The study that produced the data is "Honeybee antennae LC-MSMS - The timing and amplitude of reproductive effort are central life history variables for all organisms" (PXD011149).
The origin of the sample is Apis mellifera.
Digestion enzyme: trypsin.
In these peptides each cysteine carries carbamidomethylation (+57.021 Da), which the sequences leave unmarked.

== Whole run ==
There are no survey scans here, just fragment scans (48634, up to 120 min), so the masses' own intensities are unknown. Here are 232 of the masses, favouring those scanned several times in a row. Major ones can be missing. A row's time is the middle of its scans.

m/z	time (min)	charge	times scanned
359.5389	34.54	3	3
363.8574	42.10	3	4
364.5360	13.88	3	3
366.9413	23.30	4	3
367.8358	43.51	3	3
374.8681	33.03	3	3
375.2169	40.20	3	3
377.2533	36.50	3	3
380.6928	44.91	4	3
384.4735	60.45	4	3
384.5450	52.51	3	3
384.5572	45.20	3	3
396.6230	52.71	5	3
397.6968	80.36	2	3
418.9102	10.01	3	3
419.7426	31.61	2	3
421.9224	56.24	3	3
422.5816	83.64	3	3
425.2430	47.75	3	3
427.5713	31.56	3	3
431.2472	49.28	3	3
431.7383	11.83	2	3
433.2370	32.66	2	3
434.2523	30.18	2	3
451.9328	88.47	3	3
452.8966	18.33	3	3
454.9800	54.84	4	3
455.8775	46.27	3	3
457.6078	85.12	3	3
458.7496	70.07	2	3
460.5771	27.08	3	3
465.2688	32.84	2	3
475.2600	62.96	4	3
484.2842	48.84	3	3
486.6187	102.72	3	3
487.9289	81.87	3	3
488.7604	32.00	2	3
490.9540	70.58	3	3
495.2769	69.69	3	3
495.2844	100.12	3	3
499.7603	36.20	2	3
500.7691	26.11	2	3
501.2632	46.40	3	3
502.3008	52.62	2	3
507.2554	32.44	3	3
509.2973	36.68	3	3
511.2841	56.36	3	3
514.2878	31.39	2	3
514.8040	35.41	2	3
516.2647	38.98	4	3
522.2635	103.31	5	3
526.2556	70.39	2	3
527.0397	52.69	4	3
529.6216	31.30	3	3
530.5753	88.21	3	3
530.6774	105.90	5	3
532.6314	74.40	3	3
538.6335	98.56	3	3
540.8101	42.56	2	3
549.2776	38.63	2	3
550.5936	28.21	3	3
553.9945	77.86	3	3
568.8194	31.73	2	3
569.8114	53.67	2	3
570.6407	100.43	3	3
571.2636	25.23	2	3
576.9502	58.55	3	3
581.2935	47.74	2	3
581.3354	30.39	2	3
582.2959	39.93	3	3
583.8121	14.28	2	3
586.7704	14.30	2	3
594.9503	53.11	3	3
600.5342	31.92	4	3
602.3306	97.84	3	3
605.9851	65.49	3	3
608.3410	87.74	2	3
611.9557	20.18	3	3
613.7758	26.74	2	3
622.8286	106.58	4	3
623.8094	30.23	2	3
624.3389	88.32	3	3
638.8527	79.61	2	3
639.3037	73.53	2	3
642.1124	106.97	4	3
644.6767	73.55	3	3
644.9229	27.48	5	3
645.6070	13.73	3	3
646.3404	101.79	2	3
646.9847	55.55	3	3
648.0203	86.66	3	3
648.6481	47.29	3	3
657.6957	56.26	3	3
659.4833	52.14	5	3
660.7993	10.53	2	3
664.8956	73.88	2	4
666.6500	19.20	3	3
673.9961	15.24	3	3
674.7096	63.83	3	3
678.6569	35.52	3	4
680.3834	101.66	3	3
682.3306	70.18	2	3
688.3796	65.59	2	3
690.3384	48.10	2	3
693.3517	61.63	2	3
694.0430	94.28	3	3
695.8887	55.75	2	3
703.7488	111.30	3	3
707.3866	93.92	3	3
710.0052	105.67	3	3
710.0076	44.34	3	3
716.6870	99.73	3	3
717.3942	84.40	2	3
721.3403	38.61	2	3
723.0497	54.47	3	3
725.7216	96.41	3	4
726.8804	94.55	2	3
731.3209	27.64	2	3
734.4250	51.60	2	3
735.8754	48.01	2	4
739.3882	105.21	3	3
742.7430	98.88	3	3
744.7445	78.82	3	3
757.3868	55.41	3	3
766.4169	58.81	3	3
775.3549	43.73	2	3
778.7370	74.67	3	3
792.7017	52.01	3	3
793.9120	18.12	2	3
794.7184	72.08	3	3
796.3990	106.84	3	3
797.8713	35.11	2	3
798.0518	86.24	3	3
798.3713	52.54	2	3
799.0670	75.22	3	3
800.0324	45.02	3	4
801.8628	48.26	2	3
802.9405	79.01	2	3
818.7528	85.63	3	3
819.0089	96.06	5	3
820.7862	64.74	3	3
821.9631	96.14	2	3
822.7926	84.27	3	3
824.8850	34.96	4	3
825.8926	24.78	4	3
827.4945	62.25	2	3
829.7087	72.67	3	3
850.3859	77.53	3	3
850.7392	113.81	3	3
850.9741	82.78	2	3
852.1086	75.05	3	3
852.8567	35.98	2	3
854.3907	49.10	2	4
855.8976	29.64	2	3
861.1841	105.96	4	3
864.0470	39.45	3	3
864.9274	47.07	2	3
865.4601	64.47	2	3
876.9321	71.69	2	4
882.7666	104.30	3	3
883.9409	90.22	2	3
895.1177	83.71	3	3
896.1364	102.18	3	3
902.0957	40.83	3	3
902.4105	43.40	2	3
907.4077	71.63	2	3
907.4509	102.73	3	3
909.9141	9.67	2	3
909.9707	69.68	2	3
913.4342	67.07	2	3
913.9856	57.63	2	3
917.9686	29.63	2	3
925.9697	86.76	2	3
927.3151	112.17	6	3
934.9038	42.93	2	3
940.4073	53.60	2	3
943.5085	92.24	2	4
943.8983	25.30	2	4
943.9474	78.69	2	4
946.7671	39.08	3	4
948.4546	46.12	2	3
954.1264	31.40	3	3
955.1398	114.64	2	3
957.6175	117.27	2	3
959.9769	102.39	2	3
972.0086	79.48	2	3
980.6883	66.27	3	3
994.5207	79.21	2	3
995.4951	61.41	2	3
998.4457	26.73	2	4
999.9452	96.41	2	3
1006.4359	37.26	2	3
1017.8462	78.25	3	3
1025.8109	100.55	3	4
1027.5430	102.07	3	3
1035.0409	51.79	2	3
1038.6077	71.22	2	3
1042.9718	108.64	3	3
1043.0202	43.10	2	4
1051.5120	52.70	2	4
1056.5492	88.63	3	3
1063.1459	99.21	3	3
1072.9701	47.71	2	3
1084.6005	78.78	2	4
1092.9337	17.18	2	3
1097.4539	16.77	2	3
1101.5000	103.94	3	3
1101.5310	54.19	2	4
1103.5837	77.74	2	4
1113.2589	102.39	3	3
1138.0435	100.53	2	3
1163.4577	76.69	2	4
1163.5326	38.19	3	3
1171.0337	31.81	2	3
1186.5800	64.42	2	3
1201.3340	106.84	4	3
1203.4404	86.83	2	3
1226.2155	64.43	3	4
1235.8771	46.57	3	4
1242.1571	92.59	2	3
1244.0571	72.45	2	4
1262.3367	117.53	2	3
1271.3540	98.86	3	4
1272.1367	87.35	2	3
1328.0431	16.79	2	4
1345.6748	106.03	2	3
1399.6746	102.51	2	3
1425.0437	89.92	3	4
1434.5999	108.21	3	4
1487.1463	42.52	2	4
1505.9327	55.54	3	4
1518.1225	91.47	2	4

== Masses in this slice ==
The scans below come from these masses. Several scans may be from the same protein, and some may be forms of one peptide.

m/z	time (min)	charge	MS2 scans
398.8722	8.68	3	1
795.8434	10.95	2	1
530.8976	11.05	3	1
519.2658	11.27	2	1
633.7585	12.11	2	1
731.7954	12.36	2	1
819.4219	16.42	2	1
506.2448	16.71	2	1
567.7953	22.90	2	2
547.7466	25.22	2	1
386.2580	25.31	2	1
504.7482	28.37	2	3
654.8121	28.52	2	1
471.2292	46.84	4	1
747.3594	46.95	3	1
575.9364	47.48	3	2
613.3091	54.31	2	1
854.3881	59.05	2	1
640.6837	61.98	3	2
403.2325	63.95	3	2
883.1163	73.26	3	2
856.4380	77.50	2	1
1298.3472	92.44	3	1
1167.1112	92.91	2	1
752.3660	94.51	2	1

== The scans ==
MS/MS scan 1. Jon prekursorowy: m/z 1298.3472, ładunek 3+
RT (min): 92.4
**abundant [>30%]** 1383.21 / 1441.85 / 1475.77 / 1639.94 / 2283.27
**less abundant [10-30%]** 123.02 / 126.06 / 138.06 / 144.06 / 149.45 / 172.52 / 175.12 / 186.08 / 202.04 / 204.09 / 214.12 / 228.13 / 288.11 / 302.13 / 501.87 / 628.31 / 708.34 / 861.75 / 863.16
Assigned peaks: none made
Matches: no reliable match

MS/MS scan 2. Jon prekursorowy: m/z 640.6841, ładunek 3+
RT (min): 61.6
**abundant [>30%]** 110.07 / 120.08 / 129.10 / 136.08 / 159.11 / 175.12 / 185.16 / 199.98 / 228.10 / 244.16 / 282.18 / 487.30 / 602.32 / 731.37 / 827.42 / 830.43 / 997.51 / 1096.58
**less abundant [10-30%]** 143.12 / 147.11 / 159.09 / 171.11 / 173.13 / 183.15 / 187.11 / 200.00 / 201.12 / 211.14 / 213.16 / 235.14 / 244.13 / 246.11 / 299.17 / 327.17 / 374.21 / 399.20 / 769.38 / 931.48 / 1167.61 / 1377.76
Assigned peaks:
mz,ion
110.07,Imm-H
129.10,y1-H2O+
147.11,y1+
201.12,y2-NH3+
228.10,b3-H2O+
246.11,b3+
282.18,internal-PLA
299.17,internal-GLGA
327.17,b4-H2O+
827.42,y8+
997.51,y10+
1096.58,y11+
1167.61,y12+
1377.76,y14+
Matches:
  SGTVPTPLAVGLGAACHIAK [high, 90%]
From: cysteine desulfurase (410039, A0A7M7R4D9)

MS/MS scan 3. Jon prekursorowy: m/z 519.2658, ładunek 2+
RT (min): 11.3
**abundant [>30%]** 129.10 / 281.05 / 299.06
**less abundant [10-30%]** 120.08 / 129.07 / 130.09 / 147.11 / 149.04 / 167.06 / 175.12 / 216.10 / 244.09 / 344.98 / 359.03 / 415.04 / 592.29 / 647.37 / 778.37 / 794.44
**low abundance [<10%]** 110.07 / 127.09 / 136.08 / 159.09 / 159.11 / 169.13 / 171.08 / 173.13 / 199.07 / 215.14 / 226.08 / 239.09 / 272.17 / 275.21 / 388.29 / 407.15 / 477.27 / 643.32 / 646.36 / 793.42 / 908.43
Assigned peaks:
mz,ion
120.08,Imm-F
129.10,y1-H2O+
130.09,y1-NH3+
147.11,y1+
216.10,a2+
226.08,b2-H2O+
244.09,b2+
275.21,y2+
388.29,y3+
407.15,internal-FSGD
647.37,y6+
794.44,y7+
Matches:
  NEFSGDIKK [very high, 99%]
From: Annexin (LOC409068, A0A7M7LS63)

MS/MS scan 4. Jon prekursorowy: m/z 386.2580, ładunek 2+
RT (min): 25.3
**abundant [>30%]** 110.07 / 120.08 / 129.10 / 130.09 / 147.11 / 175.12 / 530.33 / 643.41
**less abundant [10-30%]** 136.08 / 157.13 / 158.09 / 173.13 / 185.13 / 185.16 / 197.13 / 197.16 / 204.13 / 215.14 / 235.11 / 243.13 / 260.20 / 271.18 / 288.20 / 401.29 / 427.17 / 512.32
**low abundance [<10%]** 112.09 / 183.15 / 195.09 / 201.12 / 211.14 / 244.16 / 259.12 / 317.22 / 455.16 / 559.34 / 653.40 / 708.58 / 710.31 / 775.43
Assigned peaks:
mz,ion
129.10,y1-H2O+
130.09,y1-NH3+
147.11,y1+
260.20,y2+
512.32,b5+
530.33,y5+
643.41,y6+
Matches:
  KLQAAIK [moderate, 80%]
  KLQAALK [very low, 10%]
From: Tetratricopeptide repeat protein 30 (LOC413930, A0A7M7RB28)

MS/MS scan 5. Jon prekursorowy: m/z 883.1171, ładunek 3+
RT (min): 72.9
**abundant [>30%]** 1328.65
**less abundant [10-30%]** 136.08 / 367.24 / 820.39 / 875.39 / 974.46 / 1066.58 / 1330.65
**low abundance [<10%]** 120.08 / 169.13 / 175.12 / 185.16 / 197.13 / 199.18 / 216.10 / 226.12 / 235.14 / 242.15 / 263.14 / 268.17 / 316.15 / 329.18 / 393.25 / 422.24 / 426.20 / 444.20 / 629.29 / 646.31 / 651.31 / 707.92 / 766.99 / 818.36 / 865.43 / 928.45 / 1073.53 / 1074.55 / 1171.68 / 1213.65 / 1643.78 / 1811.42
Assigned peaks:
mz,ion
120.08,Imm-F
136.08,Imm-Y
169.13,internal-VP-CO
175.12,y1+
197.13,internal-VP
235.14,a2+
242.15,internal-IQ
263.14,b2+
316.15,internal-VTD
329.18,internal-QVT
646.31,b6-H2O+
818.36,y6+
875.39,y7+
974.46,y8+
1073.53,y9+
1328.65,y12+
1643.78,y15+
Matches:
  VYNSSLIQVTDVPSAVVGHACQFR [high, 90%]
From: Filamin-A (LOC410171, A0A7M7IKE1)

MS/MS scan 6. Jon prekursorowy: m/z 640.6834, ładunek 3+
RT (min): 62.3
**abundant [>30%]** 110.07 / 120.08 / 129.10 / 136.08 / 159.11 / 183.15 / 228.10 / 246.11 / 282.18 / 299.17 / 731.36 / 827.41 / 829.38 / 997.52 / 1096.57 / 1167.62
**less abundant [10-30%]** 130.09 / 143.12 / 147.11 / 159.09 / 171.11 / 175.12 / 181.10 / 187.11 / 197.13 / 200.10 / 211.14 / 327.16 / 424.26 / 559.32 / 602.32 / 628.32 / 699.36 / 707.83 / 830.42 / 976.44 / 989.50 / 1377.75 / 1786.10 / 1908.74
The same precursor as scan 2. The peaks in common include that scan's b3+, y1+, y8+, y10+, y11+, y12+ and y14+.
Assigned peaks:
mz,ion
110.07,Imm-H
129.10,y1-H2O+
130.09,y1-NH3+
147.11,y1+
200.10,internal-GAA
228.10,b3-H2O+
246.11,b3+
282.18,internal-PLA
299.17,internal-GLGA
327.16,b4-H2O+
628.32,y5+
699.36,y6+
827.41,y8+
997.52,y10+
1096.57,y11+
1167.62,y12+
1377.75,y14+
Matches:
  SGTVPTPLAVGLGAACHIAK [high, 90%]
From: cysteine desulfurase (410039, A0A7M7R4D9)

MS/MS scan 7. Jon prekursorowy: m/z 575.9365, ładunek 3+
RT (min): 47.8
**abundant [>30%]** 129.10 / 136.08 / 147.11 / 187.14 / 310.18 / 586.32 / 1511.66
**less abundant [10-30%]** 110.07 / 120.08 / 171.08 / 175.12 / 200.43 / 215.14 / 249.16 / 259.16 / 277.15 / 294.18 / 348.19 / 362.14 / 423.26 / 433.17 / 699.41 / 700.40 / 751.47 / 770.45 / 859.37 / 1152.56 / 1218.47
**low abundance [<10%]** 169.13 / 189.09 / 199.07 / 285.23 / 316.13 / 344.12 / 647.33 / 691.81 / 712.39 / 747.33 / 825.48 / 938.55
Assigned peaks:
mz,ion
120.08,Imm-F
129.10,y1-H2O+
147.11,y1+
187.14,a2+
215.14,b2+
277.15,y2-NH3+
294.18,y2+
691.81,y12++
747.33,y13-H2O++
1152.56,y10+
1511.66,y13+
Matches:
  TLEDDLRDDTSGNFK [high, 90%]
From: Annexin (LOC409068, A0A7M7LS63)

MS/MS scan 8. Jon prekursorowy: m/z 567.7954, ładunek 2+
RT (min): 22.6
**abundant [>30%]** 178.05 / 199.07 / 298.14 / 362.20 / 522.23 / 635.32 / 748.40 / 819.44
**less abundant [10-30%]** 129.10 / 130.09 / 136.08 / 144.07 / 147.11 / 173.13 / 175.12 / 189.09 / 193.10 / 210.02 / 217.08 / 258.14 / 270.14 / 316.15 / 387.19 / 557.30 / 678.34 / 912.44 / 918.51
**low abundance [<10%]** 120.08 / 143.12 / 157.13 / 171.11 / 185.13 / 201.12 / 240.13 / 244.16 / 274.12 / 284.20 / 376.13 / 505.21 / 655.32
Assigned peaks:
mz,ion
129.10,y1-H2O+
130.09,y1-NH3+
143.12,internal-VA-CO
147.11,y1+
157.13,internal-AI-CO
171.11,internal-VA
173.13,internal-TV-CO
185.13,internal-AI
189.09,a2+
199.07,b2-H2O+
201.12,internal-TV
217.08,b2+
258.14,y2-NH3+
274.12,internal-LC
284.20,internal-VAI
298.14,b3-H2O+
316.15,b3+
362.20,y3+
376.13,internal-CSQ
387.19,b4+
505.21,y4-NH3+
522.23,y4+
635.32,y5+
748.40,y6+
819.44,y7+
918.51,y8+
Matches:
  DTVAILCSQK [very high, 99%]
From: Odorant binding protein 4 precursor (Obp4, A0A7M6UQF8)

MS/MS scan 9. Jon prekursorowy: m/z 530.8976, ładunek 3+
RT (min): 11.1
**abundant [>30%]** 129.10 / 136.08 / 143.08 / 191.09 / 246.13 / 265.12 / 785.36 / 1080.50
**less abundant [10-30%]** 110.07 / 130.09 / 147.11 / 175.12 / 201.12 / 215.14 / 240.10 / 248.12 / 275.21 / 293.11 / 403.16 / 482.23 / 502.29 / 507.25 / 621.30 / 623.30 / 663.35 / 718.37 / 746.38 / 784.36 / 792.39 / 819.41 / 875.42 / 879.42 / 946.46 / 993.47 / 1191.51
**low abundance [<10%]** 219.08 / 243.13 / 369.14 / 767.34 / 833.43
Assigned peaks:
mz,ion
129.10,y1-H2O+
130.09,y1-NH3+
136.08,Imm-Y
147.11,y1+
191.09,a2+
219.08,b2+
275.21,y2+
663.35,y5+
792.39,y6+
879.42,y7+
993.47,y8+
1080.50,y9+
Matches:
  SMYESNSEEQMKK [very high, 99%]
From: Odorant binding protein 4 precursor (Obp4, A0A7M6UQF8)

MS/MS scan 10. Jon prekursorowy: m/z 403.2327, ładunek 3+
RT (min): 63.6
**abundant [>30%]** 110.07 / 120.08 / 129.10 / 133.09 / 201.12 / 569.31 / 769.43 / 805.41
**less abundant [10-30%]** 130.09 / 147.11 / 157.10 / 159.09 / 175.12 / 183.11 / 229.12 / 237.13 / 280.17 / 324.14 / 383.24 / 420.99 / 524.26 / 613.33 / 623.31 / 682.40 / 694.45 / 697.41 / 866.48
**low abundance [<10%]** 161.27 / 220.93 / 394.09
Assigned peaks:
mz,ion
110.07,Imm-H
129.10,y1-H2O+
130.09,y1-NH3+
147.11,y1+
159.09,Imm-W
201.12,a2+
229.12,b2+
237.13,internal-HV
324.14,internal-WH
383.24,y3+
569.31,y4+
682.40,y5+
769.43,y6+
866.48,y7+
Matches:
  IDIPSLWHVK [very high, 99%]
From: Aprataxin (408601, A0A7M7GXZ7)

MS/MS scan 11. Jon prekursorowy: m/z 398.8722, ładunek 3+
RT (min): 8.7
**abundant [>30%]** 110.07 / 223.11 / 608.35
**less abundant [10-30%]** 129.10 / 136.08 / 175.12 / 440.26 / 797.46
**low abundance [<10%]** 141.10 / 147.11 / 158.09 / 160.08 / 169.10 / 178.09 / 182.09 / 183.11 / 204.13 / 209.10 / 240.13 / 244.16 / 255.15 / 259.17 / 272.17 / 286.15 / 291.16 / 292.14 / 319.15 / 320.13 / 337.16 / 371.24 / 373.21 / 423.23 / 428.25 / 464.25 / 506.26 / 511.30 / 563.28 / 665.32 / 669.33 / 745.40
Assigned peaks:
mz,ion
110.07,Imm-H
136.08,Imm-Y
141.10,internal-PA-CO
158.09,y1-NH3+
169.10,internal-PA
175.12,y1+
209.10,internal-AH
223.11,a2+
240.13,internal-APA
255.15,y2-NH3+
272.17,y2+
337.16,internal-QAH
373.21,y7++
423.23,y4-NH3+
440.26,y4+
464.25,y9-NH3++
511.30,y5+
608.35,y6+
745.40,y7+
Matches:
  SYQAHPAPAPR [very high, 99%]
From: Annexin (LOC409068, A0A7M7LS63)

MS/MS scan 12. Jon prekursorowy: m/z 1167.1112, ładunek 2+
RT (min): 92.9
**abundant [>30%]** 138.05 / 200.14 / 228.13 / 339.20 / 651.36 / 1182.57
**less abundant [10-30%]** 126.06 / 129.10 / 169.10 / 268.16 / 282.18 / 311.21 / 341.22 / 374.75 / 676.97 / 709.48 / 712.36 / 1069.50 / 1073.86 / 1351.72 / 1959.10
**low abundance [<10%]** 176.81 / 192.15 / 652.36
Assigned peaks:
mz,ion
129.10,y1-H2O+
169.10,internal-PA
200.14,a2+
228.13,b2+
268.16,internal-PAV
282.18,internal-IPA
339.20,internal-PAVA
341.22,b3+
1069.50,y10+
1182.57,y11+
Matches:
  NIIPAVASTNAVIAATCATEAFK [low, 60%]
From: NEDD8-activating enzyme E1 catalytic subunit (409394, A0A7M7L6J3), if the peptide is right

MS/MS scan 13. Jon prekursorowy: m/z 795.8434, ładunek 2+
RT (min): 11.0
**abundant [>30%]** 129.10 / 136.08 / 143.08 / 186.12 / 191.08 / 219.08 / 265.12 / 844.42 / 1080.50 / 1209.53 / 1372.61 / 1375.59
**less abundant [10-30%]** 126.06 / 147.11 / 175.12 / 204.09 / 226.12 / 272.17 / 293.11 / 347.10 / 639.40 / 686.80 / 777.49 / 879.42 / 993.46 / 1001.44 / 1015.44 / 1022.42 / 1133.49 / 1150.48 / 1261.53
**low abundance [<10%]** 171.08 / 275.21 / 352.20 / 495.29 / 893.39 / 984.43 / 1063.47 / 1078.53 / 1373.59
Same neutral mass as scan 9, at another charge and at about the same time. Shared peaks include that scan's b2+, y1+, y2+, y7+, y8+ and y9+.
Assigned peaks:
mz,ion
129.10,y1-H2O+
136.08,Imm-Y
147.11,y1+
191.08,a2+
219.08,b2+
265.12,internal-YE-CO
275.21,y2+
293.11,internal-YE
686.80,y11++
879.42,y7+
993.46,y8+
1063.47,y9-NH3+
1080.50,y9+
1209.53,y10+
1372.61,y11+
Matches:
  SMYESNSEEQMKK [very high, 99%]
From: Odorant binding protein 4 precursor (Obp4, A0A7M6UQF8)

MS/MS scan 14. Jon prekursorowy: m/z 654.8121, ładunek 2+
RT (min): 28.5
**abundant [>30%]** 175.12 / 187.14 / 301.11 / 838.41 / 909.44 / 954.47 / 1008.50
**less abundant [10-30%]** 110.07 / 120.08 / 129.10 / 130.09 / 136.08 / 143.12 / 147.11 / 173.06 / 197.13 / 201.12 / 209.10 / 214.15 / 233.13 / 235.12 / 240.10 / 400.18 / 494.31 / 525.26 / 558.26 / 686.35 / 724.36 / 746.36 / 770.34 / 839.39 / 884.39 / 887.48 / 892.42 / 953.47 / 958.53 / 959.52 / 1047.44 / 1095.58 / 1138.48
Assigned peaks:
mz,ion
136.08,Imm-Y
143.12,a2+
175.12,y1+
400.18,b4+
746.36,y6+
892.42,y7-NH3+
909.44,y7+
1138.48,y9+
Matches:
  AVNDYEEALER [high, 90%]
From: Tetratricopeptide repeat protein 30 (LOC413930, A0A7M7RB28)

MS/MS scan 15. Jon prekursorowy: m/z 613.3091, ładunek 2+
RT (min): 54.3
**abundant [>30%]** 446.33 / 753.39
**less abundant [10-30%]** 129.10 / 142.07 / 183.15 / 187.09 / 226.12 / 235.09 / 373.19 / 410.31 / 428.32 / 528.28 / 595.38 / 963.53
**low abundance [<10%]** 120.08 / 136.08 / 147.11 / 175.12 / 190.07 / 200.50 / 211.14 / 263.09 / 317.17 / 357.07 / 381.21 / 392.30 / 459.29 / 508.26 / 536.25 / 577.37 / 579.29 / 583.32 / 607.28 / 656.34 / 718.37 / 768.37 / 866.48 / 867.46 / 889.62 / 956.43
Assigned peaks:
mz,ion
120.08,Imm-F
129.10,y1-H2O+
136.08,Imm-Y
147.11,y1+
235.09,a2+
263.09,b2+
373.19,internal-PQF
381.21,y3+
528.28,y4+
536.25,internal-PQFY
607.28,internal-PQFYA
656.34,y5+
753.39,y6+
866.48,y7+
963.53,y8+
Matches:
  MMPLPQFYAK [very high, 99%]
From: Annexin (LOC409068, A0A7M7LS63)

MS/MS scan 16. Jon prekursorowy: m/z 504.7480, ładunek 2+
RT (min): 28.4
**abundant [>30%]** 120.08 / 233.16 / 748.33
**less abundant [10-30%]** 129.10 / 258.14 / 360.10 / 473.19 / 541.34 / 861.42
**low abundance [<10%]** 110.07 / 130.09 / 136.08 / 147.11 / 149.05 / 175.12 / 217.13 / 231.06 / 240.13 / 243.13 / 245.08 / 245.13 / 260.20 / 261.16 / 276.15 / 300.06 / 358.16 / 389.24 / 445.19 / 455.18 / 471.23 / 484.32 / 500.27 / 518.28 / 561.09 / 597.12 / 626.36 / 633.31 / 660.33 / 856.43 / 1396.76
Assigned peaks:
mz,ion
120.08,Imm-F
129.10,y1-H2O+
130.09,y1-NH3+
147.11,y1+
231.06,internal-DD
233.16,a2+
243.13,internal-EL
245.08,internal-DE
258.14,y2-H2O+
261.16,b2+
276.15,y2+
358.16,internal-DEL
360.10,internal-DDE
389.24,y3+
473.19,internal-LDDE
500.27,y4-H2O+
518.28,y4+
633.31,y5+
748.33,y6+
861.42,y7+
Matches:
  FLDDELEK [very high, 99%]
From: Odorant binding protein 4 precursor (Obp4, A0A7M6UQF8)

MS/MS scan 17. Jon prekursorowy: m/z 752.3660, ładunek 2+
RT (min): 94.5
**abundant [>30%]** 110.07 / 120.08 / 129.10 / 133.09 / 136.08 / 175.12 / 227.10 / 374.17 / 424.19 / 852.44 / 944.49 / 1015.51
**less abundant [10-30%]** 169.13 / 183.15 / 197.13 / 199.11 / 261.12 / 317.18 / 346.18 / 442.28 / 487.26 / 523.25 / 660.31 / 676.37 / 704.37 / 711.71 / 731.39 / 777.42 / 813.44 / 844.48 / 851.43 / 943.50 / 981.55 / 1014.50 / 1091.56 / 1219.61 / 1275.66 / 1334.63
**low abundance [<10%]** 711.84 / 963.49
Assigned peaks: none made
Matches: none found

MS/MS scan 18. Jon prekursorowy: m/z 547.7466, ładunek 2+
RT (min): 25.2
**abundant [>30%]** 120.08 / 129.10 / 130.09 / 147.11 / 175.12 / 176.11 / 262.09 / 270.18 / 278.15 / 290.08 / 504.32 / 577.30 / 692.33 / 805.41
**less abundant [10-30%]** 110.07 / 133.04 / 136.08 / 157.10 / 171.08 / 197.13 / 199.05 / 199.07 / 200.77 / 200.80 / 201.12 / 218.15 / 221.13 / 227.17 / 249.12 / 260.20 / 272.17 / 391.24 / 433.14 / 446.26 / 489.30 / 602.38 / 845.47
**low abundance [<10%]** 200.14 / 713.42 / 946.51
Assigned peaks:
mz,ion
129.10,y1-H2O+
130.09,y1-NH3+
133.04,a1+
147.11,y1+
260.20,y2+
262.09,a2+
290.08,b2+
433.14,internal-DMGE
446.26,y4+
577.30,y5+
692.33,y6+
805.41,y7+
Matches:
  CEIDMGEIK [very high, 99%]
From: Annexin (LOC409068, A0A7M7LS63)

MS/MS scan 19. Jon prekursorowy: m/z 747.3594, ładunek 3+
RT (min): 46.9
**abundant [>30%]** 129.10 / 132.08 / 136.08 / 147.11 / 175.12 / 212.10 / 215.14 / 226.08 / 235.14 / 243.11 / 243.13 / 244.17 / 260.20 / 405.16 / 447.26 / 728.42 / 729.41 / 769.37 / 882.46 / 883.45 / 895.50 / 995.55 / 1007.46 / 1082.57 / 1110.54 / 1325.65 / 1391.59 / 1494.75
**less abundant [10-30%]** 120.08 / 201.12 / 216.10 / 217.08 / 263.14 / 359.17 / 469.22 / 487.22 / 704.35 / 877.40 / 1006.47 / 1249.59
Assigned peaks:
mz,ion
129.10,y1-H2O+
136.08,Imm-Y
147.11,y1+
226.08,b2-NH3+
243.11,b2+
769.37,y6+
882.46,y7+
995.55,y8+
1082.57,y9+
1325.65,y11+
Matches:
  NQDLSEVENESILSDEYKK [high, 90%]
From: cysteine desulfurase (410039, A0A7M7R4D9)

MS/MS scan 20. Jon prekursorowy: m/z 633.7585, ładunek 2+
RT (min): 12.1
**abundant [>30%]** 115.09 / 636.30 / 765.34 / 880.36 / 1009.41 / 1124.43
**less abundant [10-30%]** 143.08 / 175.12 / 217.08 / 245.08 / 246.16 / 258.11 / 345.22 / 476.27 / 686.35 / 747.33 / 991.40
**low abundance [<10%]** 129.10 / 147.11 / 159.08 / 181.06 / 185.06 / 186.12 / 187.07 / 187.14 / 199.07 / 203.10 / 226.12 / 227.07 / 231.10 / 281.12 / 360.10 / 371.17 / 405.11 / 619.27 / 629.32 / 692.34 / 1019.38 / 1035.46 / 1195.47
Assigned peaks:
mz,ion
115.09,a2+
143.08,b2+
159.08,internal-AD-CO
175.12,y1+
187.07,internal-AD
217.08,internal-DE-CO
227.07,internal-DE-H2O
245.08,internal-DE
246.16,y2+
258.11,b3+
345.22,y3+
360.10,internal-DED
405.11,internal-DEC
476.27,y4+
619.27,y5-NH3+
636.30,y5+
747.33,y6-H2O+
765.34,y6+
880.36,y7+
991.40,y8-H2O+
1009.41,y8+
1124.43,y9+
1195.47,y10+
Matches:
  AADEDECMVAR [very high, 99%]
From: Odorant binding protein 4 precursor (Obp4, A0A7M6UQF8)

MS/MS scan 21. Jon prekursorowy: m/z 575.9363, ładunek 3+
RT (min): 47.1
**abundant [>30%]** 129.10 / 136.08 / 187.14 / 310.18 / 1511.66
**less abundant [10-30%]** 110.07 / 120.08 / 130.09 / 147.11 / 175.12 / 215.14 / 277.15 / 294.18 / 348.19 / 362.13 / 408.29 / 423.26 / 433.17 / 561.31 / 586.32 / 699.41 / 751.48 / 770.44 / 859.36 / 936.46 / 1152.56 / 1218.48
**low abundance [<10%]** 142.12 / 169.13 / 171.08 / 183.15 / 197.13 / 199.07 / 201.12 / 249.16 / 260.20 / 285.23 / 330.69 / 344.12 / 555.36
Same precursor as scan 7. Shared peaks include scan 7's b2+, y1+, y2+, y10+ and y13+.
Assigned peaks:
mz,ion
120.08,Imm-F
129.10,y1-H2O+
130.09,y1-NH3+
147.11,y1+
187.14,a2+
197.13,b2-H2O+
215.14,b2+
277.15,y2-NH3+
294.18,y2+
1152.56,y10+
1511.66,y13+
Matches:
  TLEDDLRDDTSGNFK [high, 90%]
From: Annexin (LOC409068, A0A7M7LS63)

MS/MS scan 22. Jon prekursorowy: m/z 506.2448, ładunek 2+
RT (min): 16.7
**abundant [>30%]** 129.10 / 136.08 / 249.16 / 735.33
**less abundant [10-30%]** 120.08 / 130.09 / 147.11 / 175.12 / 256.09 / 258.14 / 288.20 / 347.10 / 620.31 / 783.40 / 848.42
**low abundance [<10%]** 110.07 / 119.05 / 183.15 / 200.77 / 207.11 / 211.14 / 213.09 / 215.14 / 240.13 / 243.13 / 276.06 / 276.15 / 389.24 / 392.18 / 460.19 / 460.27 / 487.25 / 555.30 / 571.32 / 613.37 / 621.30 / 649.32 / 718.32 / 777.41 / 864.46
Assigned peaks:
mz,ion
129.10,y1-H2O+
130.09,y1-NH3+
136.08,Imm-Y
147.11,y1+
215.14,internal-LE-CO
243.13,internal-LE
249.16,a2+
258.14,y2-H2O+
276.06,internal-DC
276.15,y2+
347.10,internal-DCA
389.24,y3+
392.18,b3+
460.19,internal-IDCA
620.31,y5+
718.32,b6-H2O+
735.33,y6+
848.42,y7+
Matches:
  YIDCALEK [very high, 99%]
From: Odorant binding protein 4 precursor (Obp4, A0A7M6UQF8)

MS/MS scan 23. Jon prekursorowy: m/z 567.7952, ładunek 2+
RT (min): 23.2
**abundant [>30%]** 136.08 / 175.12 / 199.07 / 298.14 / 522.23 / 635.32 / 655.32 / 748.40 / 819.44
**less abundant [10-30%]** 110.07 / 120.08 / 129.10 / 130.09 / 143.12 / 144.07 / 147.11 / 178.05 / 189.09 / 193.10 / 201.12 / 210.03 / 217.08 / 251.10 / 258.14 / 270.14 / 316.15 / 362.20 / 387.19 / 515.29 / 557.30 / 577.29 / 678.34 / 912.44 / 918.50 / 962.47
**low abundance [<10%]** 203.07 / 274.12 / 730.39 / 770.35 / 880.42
Same precursor as scan 8. Shared peaks include that scan's b4+, y1+, y3+, y4+, y5+, y6+, y7+ and y8+.
Assigned peaks:
mz,ion
129.10,y1-H2O+
130.09,y1-NH3+
147.11,y1+
189.09,a2+
199.07,b2-H2O+
201.12,internal-TV
217.08,b2+
258.14,y2-NH3+
274.12,internal-LC
298.14,b3-H2O+
316.15,b3+
362.20,y3+
387.19,b4+
522.23,y4+
635.32,y5+
730.39,y6-H2O+
748.40,y6+
819.44,y7+
918.50,y8+
Matches:
  DTVAILCSQK [very high, 99%]
From: Odorant binding protein 4 precursor (Obp4, A0A7M6UQF8)

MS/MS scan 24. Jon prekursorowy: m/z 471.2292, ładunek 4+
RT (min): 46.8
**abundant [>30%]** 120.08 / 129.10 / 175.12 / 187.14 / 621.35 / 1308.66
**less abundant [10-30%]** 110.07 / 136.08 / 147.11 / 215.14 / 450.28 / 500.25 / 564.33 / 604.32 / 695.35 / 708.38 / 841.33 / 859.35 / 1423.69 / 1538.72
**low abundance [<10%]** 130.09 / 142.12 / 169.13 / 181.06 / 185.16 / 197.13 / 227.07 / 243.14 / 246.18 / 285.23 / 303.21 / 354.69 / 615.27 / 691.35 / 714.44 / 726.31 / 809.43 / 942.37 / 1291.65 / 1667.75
Against scan 7, the neutral mass is about 156.10 Da heavier. The peaks in common include scan 7's b2+. Moved by the same mass: scan 7's y1+ to 303.21 (y2+ here), y2+ to 450.28 (y3+ here), y10+ to 1308.66 (y11+ here), y13+ to 1667.75 (y14+ here).
Assigned peaks:
mz,ion
120.08,Imm-F
175.12,y1+
187.14,a2+
197.13,b2-H2O+
215.14,b2+
243.14,internal-LE
303.21,y2+
354.69,y6++
450.28,y3+
500.25,internal-DDLR
564.33,y4+
604.32,y5-NH3+
621.35,y5+
691.35,y6-NH3+
708.38,y6+
809.43,y7+
1291.65,y11-NH3+
1308.66,y11+
1423.69,y12+
1538.72,y13+
1667.75,y14+
Matches:
  TLEDDLRDDTSGNFKR [very high, 99%]
From: Annexin (LOC409068, A0A7M7LS63)

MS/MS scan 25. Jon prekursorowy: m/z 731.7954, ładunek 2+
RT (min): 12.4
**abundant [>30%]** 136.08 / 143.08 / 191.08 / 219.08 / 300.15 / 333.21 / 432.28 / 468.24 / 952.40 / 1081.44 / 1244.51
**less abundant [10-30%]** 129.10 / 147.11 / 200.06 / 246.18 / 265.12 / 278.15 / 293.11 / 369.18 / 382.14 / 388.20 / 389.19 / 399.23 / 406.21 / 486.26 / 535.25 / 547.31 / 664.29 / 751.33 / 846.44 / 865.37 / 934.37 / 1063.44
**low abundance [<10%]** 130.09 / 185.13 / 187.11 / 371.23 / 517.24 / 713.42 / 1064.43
Against scan 9, the neutral mass is about 128.09 Da lighter. Recurring here: that scan's b2+ and y1+. Shifted by that mass: scan 9's y5+ to 535.25 (y4+ here), y6+ to 664.29 (y5+ here), y7+ to 751.33 (y6+ here), y8+ to 865.37 (y7+ here), y9+ to 952.40 (y8+ here).
Assigned peaks:
mz,ion
129.10,y1-H2O+
130.09,y1-NH3+
136.08,Imm-Y
147.11,y1+
191.08,a2+
219.08,b2+
265.12,internal-YE-CO
278.15,y2+
293.11,internal-YE
382.14,b3+
388.20,y3-H2O+
389.19,y3-NH3+
406.21,y3+
517.24,y4-H2O+
535.25,y4+
664.29,y5+
751.33,y6+
865.37,y7+
952.40,y8+
1063.44,y9-H2O+
1064.43,y9-NH3+
1081.44,y9+
1244.51,y10+
Matches:
  SMYESNSEEQMK [very high, 99%]
From: Odorant binding protein 4 precursor (Obp4, A0A7M6UQF8)

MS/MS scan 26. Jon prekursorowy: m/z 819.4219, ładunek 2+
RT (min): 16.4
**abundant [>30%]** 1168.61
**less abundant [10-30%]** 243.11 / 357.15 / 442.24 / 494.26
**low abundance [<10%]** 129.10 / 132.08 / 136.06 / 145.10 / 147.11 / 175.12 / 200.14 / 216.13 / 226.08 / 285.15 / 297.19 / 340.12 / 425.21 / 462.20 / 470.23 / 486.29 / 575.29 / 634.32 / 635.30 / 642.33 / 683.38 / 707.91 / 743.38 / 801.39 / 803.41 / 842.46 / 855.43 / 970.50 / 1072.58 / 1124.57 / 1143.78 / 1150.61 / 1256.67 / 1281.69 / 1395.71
Assigned peaks:
mz,ion
175.12,y1+
226.08,b2-NH3+
243.11,b2+
340.12,b3-NH3+
357.15,b3+
442.24,a4+
470.23,b4+
642.33,y6+
743.38,y7+
970.50,y9+
1168.61,y11+
1281.69,y12+
1395.71,y13+
Matches:
  NQNIPTQVTPQGNAR [very high, 99%]
From: Filamin-A (LOC410171, A0A7M7IKE1)

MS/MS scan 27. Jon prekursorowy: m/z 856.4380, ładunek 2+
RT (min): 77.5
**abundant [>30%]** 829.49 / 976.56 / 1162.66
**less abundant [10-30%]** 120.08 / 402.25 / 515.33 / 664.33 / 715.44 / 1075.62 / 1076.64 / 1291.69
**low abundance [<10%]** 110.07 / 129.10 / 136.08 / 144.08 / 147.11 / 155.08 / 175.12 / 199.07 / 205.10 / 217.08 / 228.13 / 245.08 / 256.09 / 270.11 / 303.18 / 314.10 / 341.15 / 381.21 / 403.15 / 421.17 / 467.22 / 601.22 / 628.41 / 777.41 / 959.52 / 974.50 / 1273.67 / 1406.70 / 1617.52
Assigned peaks:
mz,ion
120.08,Imm-F
175.12,y1+
199.07,internal-TD-H2O
205.10,b2+
217.08,internal-TD
228.13,internal-VQ
245.08,internal-DE
303.18,y2+
402.25,y3+
421.17,b4+
515.33,y4+
628.41,y5+
715.44,y6+
829.49,y7+
959.52,y8-NH3+
976.56,y8+
1075.62,y9+
1162.66,y10+
1291.69,y11+
Matches:
  FGTDESVFNSILVQR [very high, 99%]
From: Annexin (LOC409068, A0A7M7LS63)

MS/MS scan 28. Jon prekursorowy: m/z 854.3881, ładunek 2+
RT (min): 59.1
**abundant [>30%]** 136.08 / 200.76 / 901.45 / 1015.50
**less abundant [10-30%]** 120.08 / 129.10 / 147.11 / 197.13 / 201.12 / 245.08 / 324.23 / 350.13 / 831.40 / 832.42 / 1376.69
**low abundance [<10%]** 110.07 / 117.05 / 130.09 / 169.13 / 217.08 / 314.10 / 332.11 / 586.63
Assigned peaks:
mz,ion
120.08,Imm-F
129.10,y1-H2O+
130.09,y1-NH3+
147.11,y1+
201.12,y2-NH3+
217.08,a2+
245.08,b2+
314.10,b3-H2O+
332.11,b3+
350.13,internal-SFD
901.45,y9+
1015.50,y10+
1376.69,y13+
Matches:
  DESFDVNPASAIEDAK [high, 90%]
From: Annexin (LOC409068, A0A7M7LS63)

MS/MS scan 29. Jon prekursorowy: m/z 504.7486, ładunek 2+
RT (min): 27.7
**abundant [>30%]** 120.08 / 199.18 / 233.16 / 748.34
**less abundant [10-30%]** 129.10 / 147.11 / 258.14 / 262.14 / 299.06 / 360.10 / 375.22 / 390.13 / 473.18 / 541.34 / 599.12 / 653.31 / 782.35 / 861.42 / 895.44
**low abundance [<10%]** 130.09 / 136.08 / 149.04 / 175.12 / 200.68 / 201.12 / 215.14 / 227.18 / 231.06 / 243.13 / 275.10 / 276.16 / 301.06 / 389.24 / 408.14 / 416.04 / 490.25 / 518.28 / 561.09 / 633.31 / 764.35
Same precursor as scan 16. The peaks in common include scan 16's y1+, y2+, y3+, y4+, y5+, y6+ and y7+.
Assigned peaks:
mz,ion
120.08,Imm-F
129.10,y1-H2O+
130.09,y1-NH3+
147.11,y1+
215.14,internal-EL-CO
231.06,internal-DD
233.16,a2+
243.13,internal-EL
258.14,y2-H2O+
276.16,y2+
360.10,internal-DDE
389.24,y3+
473.18,internal-LDDE
518.28,y4+
633.31,y5+
748.34,y6+
861.42,y7+
Matches:
  FLDDELEK [very high, 99%]
From: Odorant binding protein 4 precursor (Obp4, A0A7M6UQF8)

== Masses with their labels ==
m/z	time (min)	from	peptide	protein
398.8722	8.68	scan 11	SYQAHPAPAPR	Annexin (A0A7M7LS63)
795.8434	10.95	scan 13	SMYESNSEEQMKK	Obp4
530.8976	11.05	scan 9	SMYESNSEEQMKK	Obp4
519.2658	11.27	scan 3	NEFSGDIKK	Annexin (A0A7M7LS63)
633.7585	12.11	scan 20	AADEDECMVAR	Obp4
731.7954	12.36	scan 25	SMYESNSEEQMK	Obp4
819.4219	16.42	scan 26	NQNIPTQVTPQGNAR	Filamin-A (A0A7M7IKE1)
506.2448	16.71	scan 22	YIDCALEK	Obp4
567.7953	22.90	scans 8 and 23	DTVAILCSQK	Obp4
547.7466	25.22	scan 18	CEIDMGEIK	Annexin (A0A7M7LS63)
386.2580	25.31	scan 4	KLQAAIK (I or L uncertain)	Tetratricopeptide repeat protein 30 (A0A7M7RB28)
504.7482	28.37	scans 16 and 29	FLDDELEK	Obp4
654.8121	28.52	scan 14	AVNDYEEALER	Tetratricopeptide repeat protein 30 (A0A7M7RB28)
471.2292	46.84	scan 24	TLEDDLRDDTSGNFKR	Annexin (A0A7M7LS63)
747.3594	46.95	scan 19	NQDLSEVENESILSDEYKK	cysteine desulfurase (A0A7M7R4D9)
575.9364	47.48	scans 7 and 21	TLEDDLRDDTSGNFK	Annexin (A0A7M7LS63)
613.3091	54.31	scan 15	MMPLPQFYAK	Annexin (A0A7M7LS63)
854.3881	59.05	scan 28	DESFDVNPASAIEDAK	Annexin (A0A7M7LS63)
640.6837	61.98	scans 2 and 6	SGTVPTPLAVGLGAACHIAK	cysteine desulfurase (A0A7M7R4D9)
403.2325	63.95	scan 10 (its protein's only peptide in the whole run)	IDIPSLWHVK	Aprataxin (A0A7M7GXZ7) (rests on one peptide)
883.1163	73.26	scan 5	VYNSSLIQVTDVPSAVVGHACQFR	Filamin-A (A0A7M7IKE1)
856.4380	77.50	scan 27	FGTDESVFNSILVQR	Annexin (A0A7M7LS63)
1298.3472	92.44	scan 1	unlabelled	-
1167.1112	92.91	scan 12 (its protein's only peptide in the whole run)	NIIPAVASTNAVIAATCATEAFK (uncertain)	NEDD8-activating enzyme E1 catalytic subunit (A0A7M7L6J3), if the peptide is right (rests on one peptide)
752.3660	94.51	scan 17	unlabelled	-

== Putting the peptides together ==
- Scans 2, 6 and 19: 2 peptides of cysteine desulfurase (410039, A0A7M7R4D9). These scans cover residues 24-42 and 284-303 of its 448 residues.
- Scans 3, 7, 11, 15, 18, 21, 24, 27 and 28: 8 peptides of Annexin (LOC409068, A0A7M7LS63). These scans cover residues 178-188, 276-285, 327-342, 353-368, 378-392, 418-426 and 468-476 of its 508 residues.
- Scans 4 and 14: 2 peptides of Tetratricopeptide repeat protein 30 (LOC413930, A0A7M7RB28). These scans cover residues 118-124 and 403-413 of its 658 residues.
- Scans 5 and 26: 2 peptides of Filamin-A (LOC410171, A0A7M7IKE1). These scans cover residues 1272-1295 and 1492-1506 of its 2942 residues.
- Scans 8, 9, 13, 16, 20, 22, 23, 25 and 29: 6 peptides of Odorant binding protein 4 precursor (Obp4, A0A7M6UQF8). These scans cover residues 20-29, 39-51, 103-113, 115-122 and 125-132 of its 136 residues.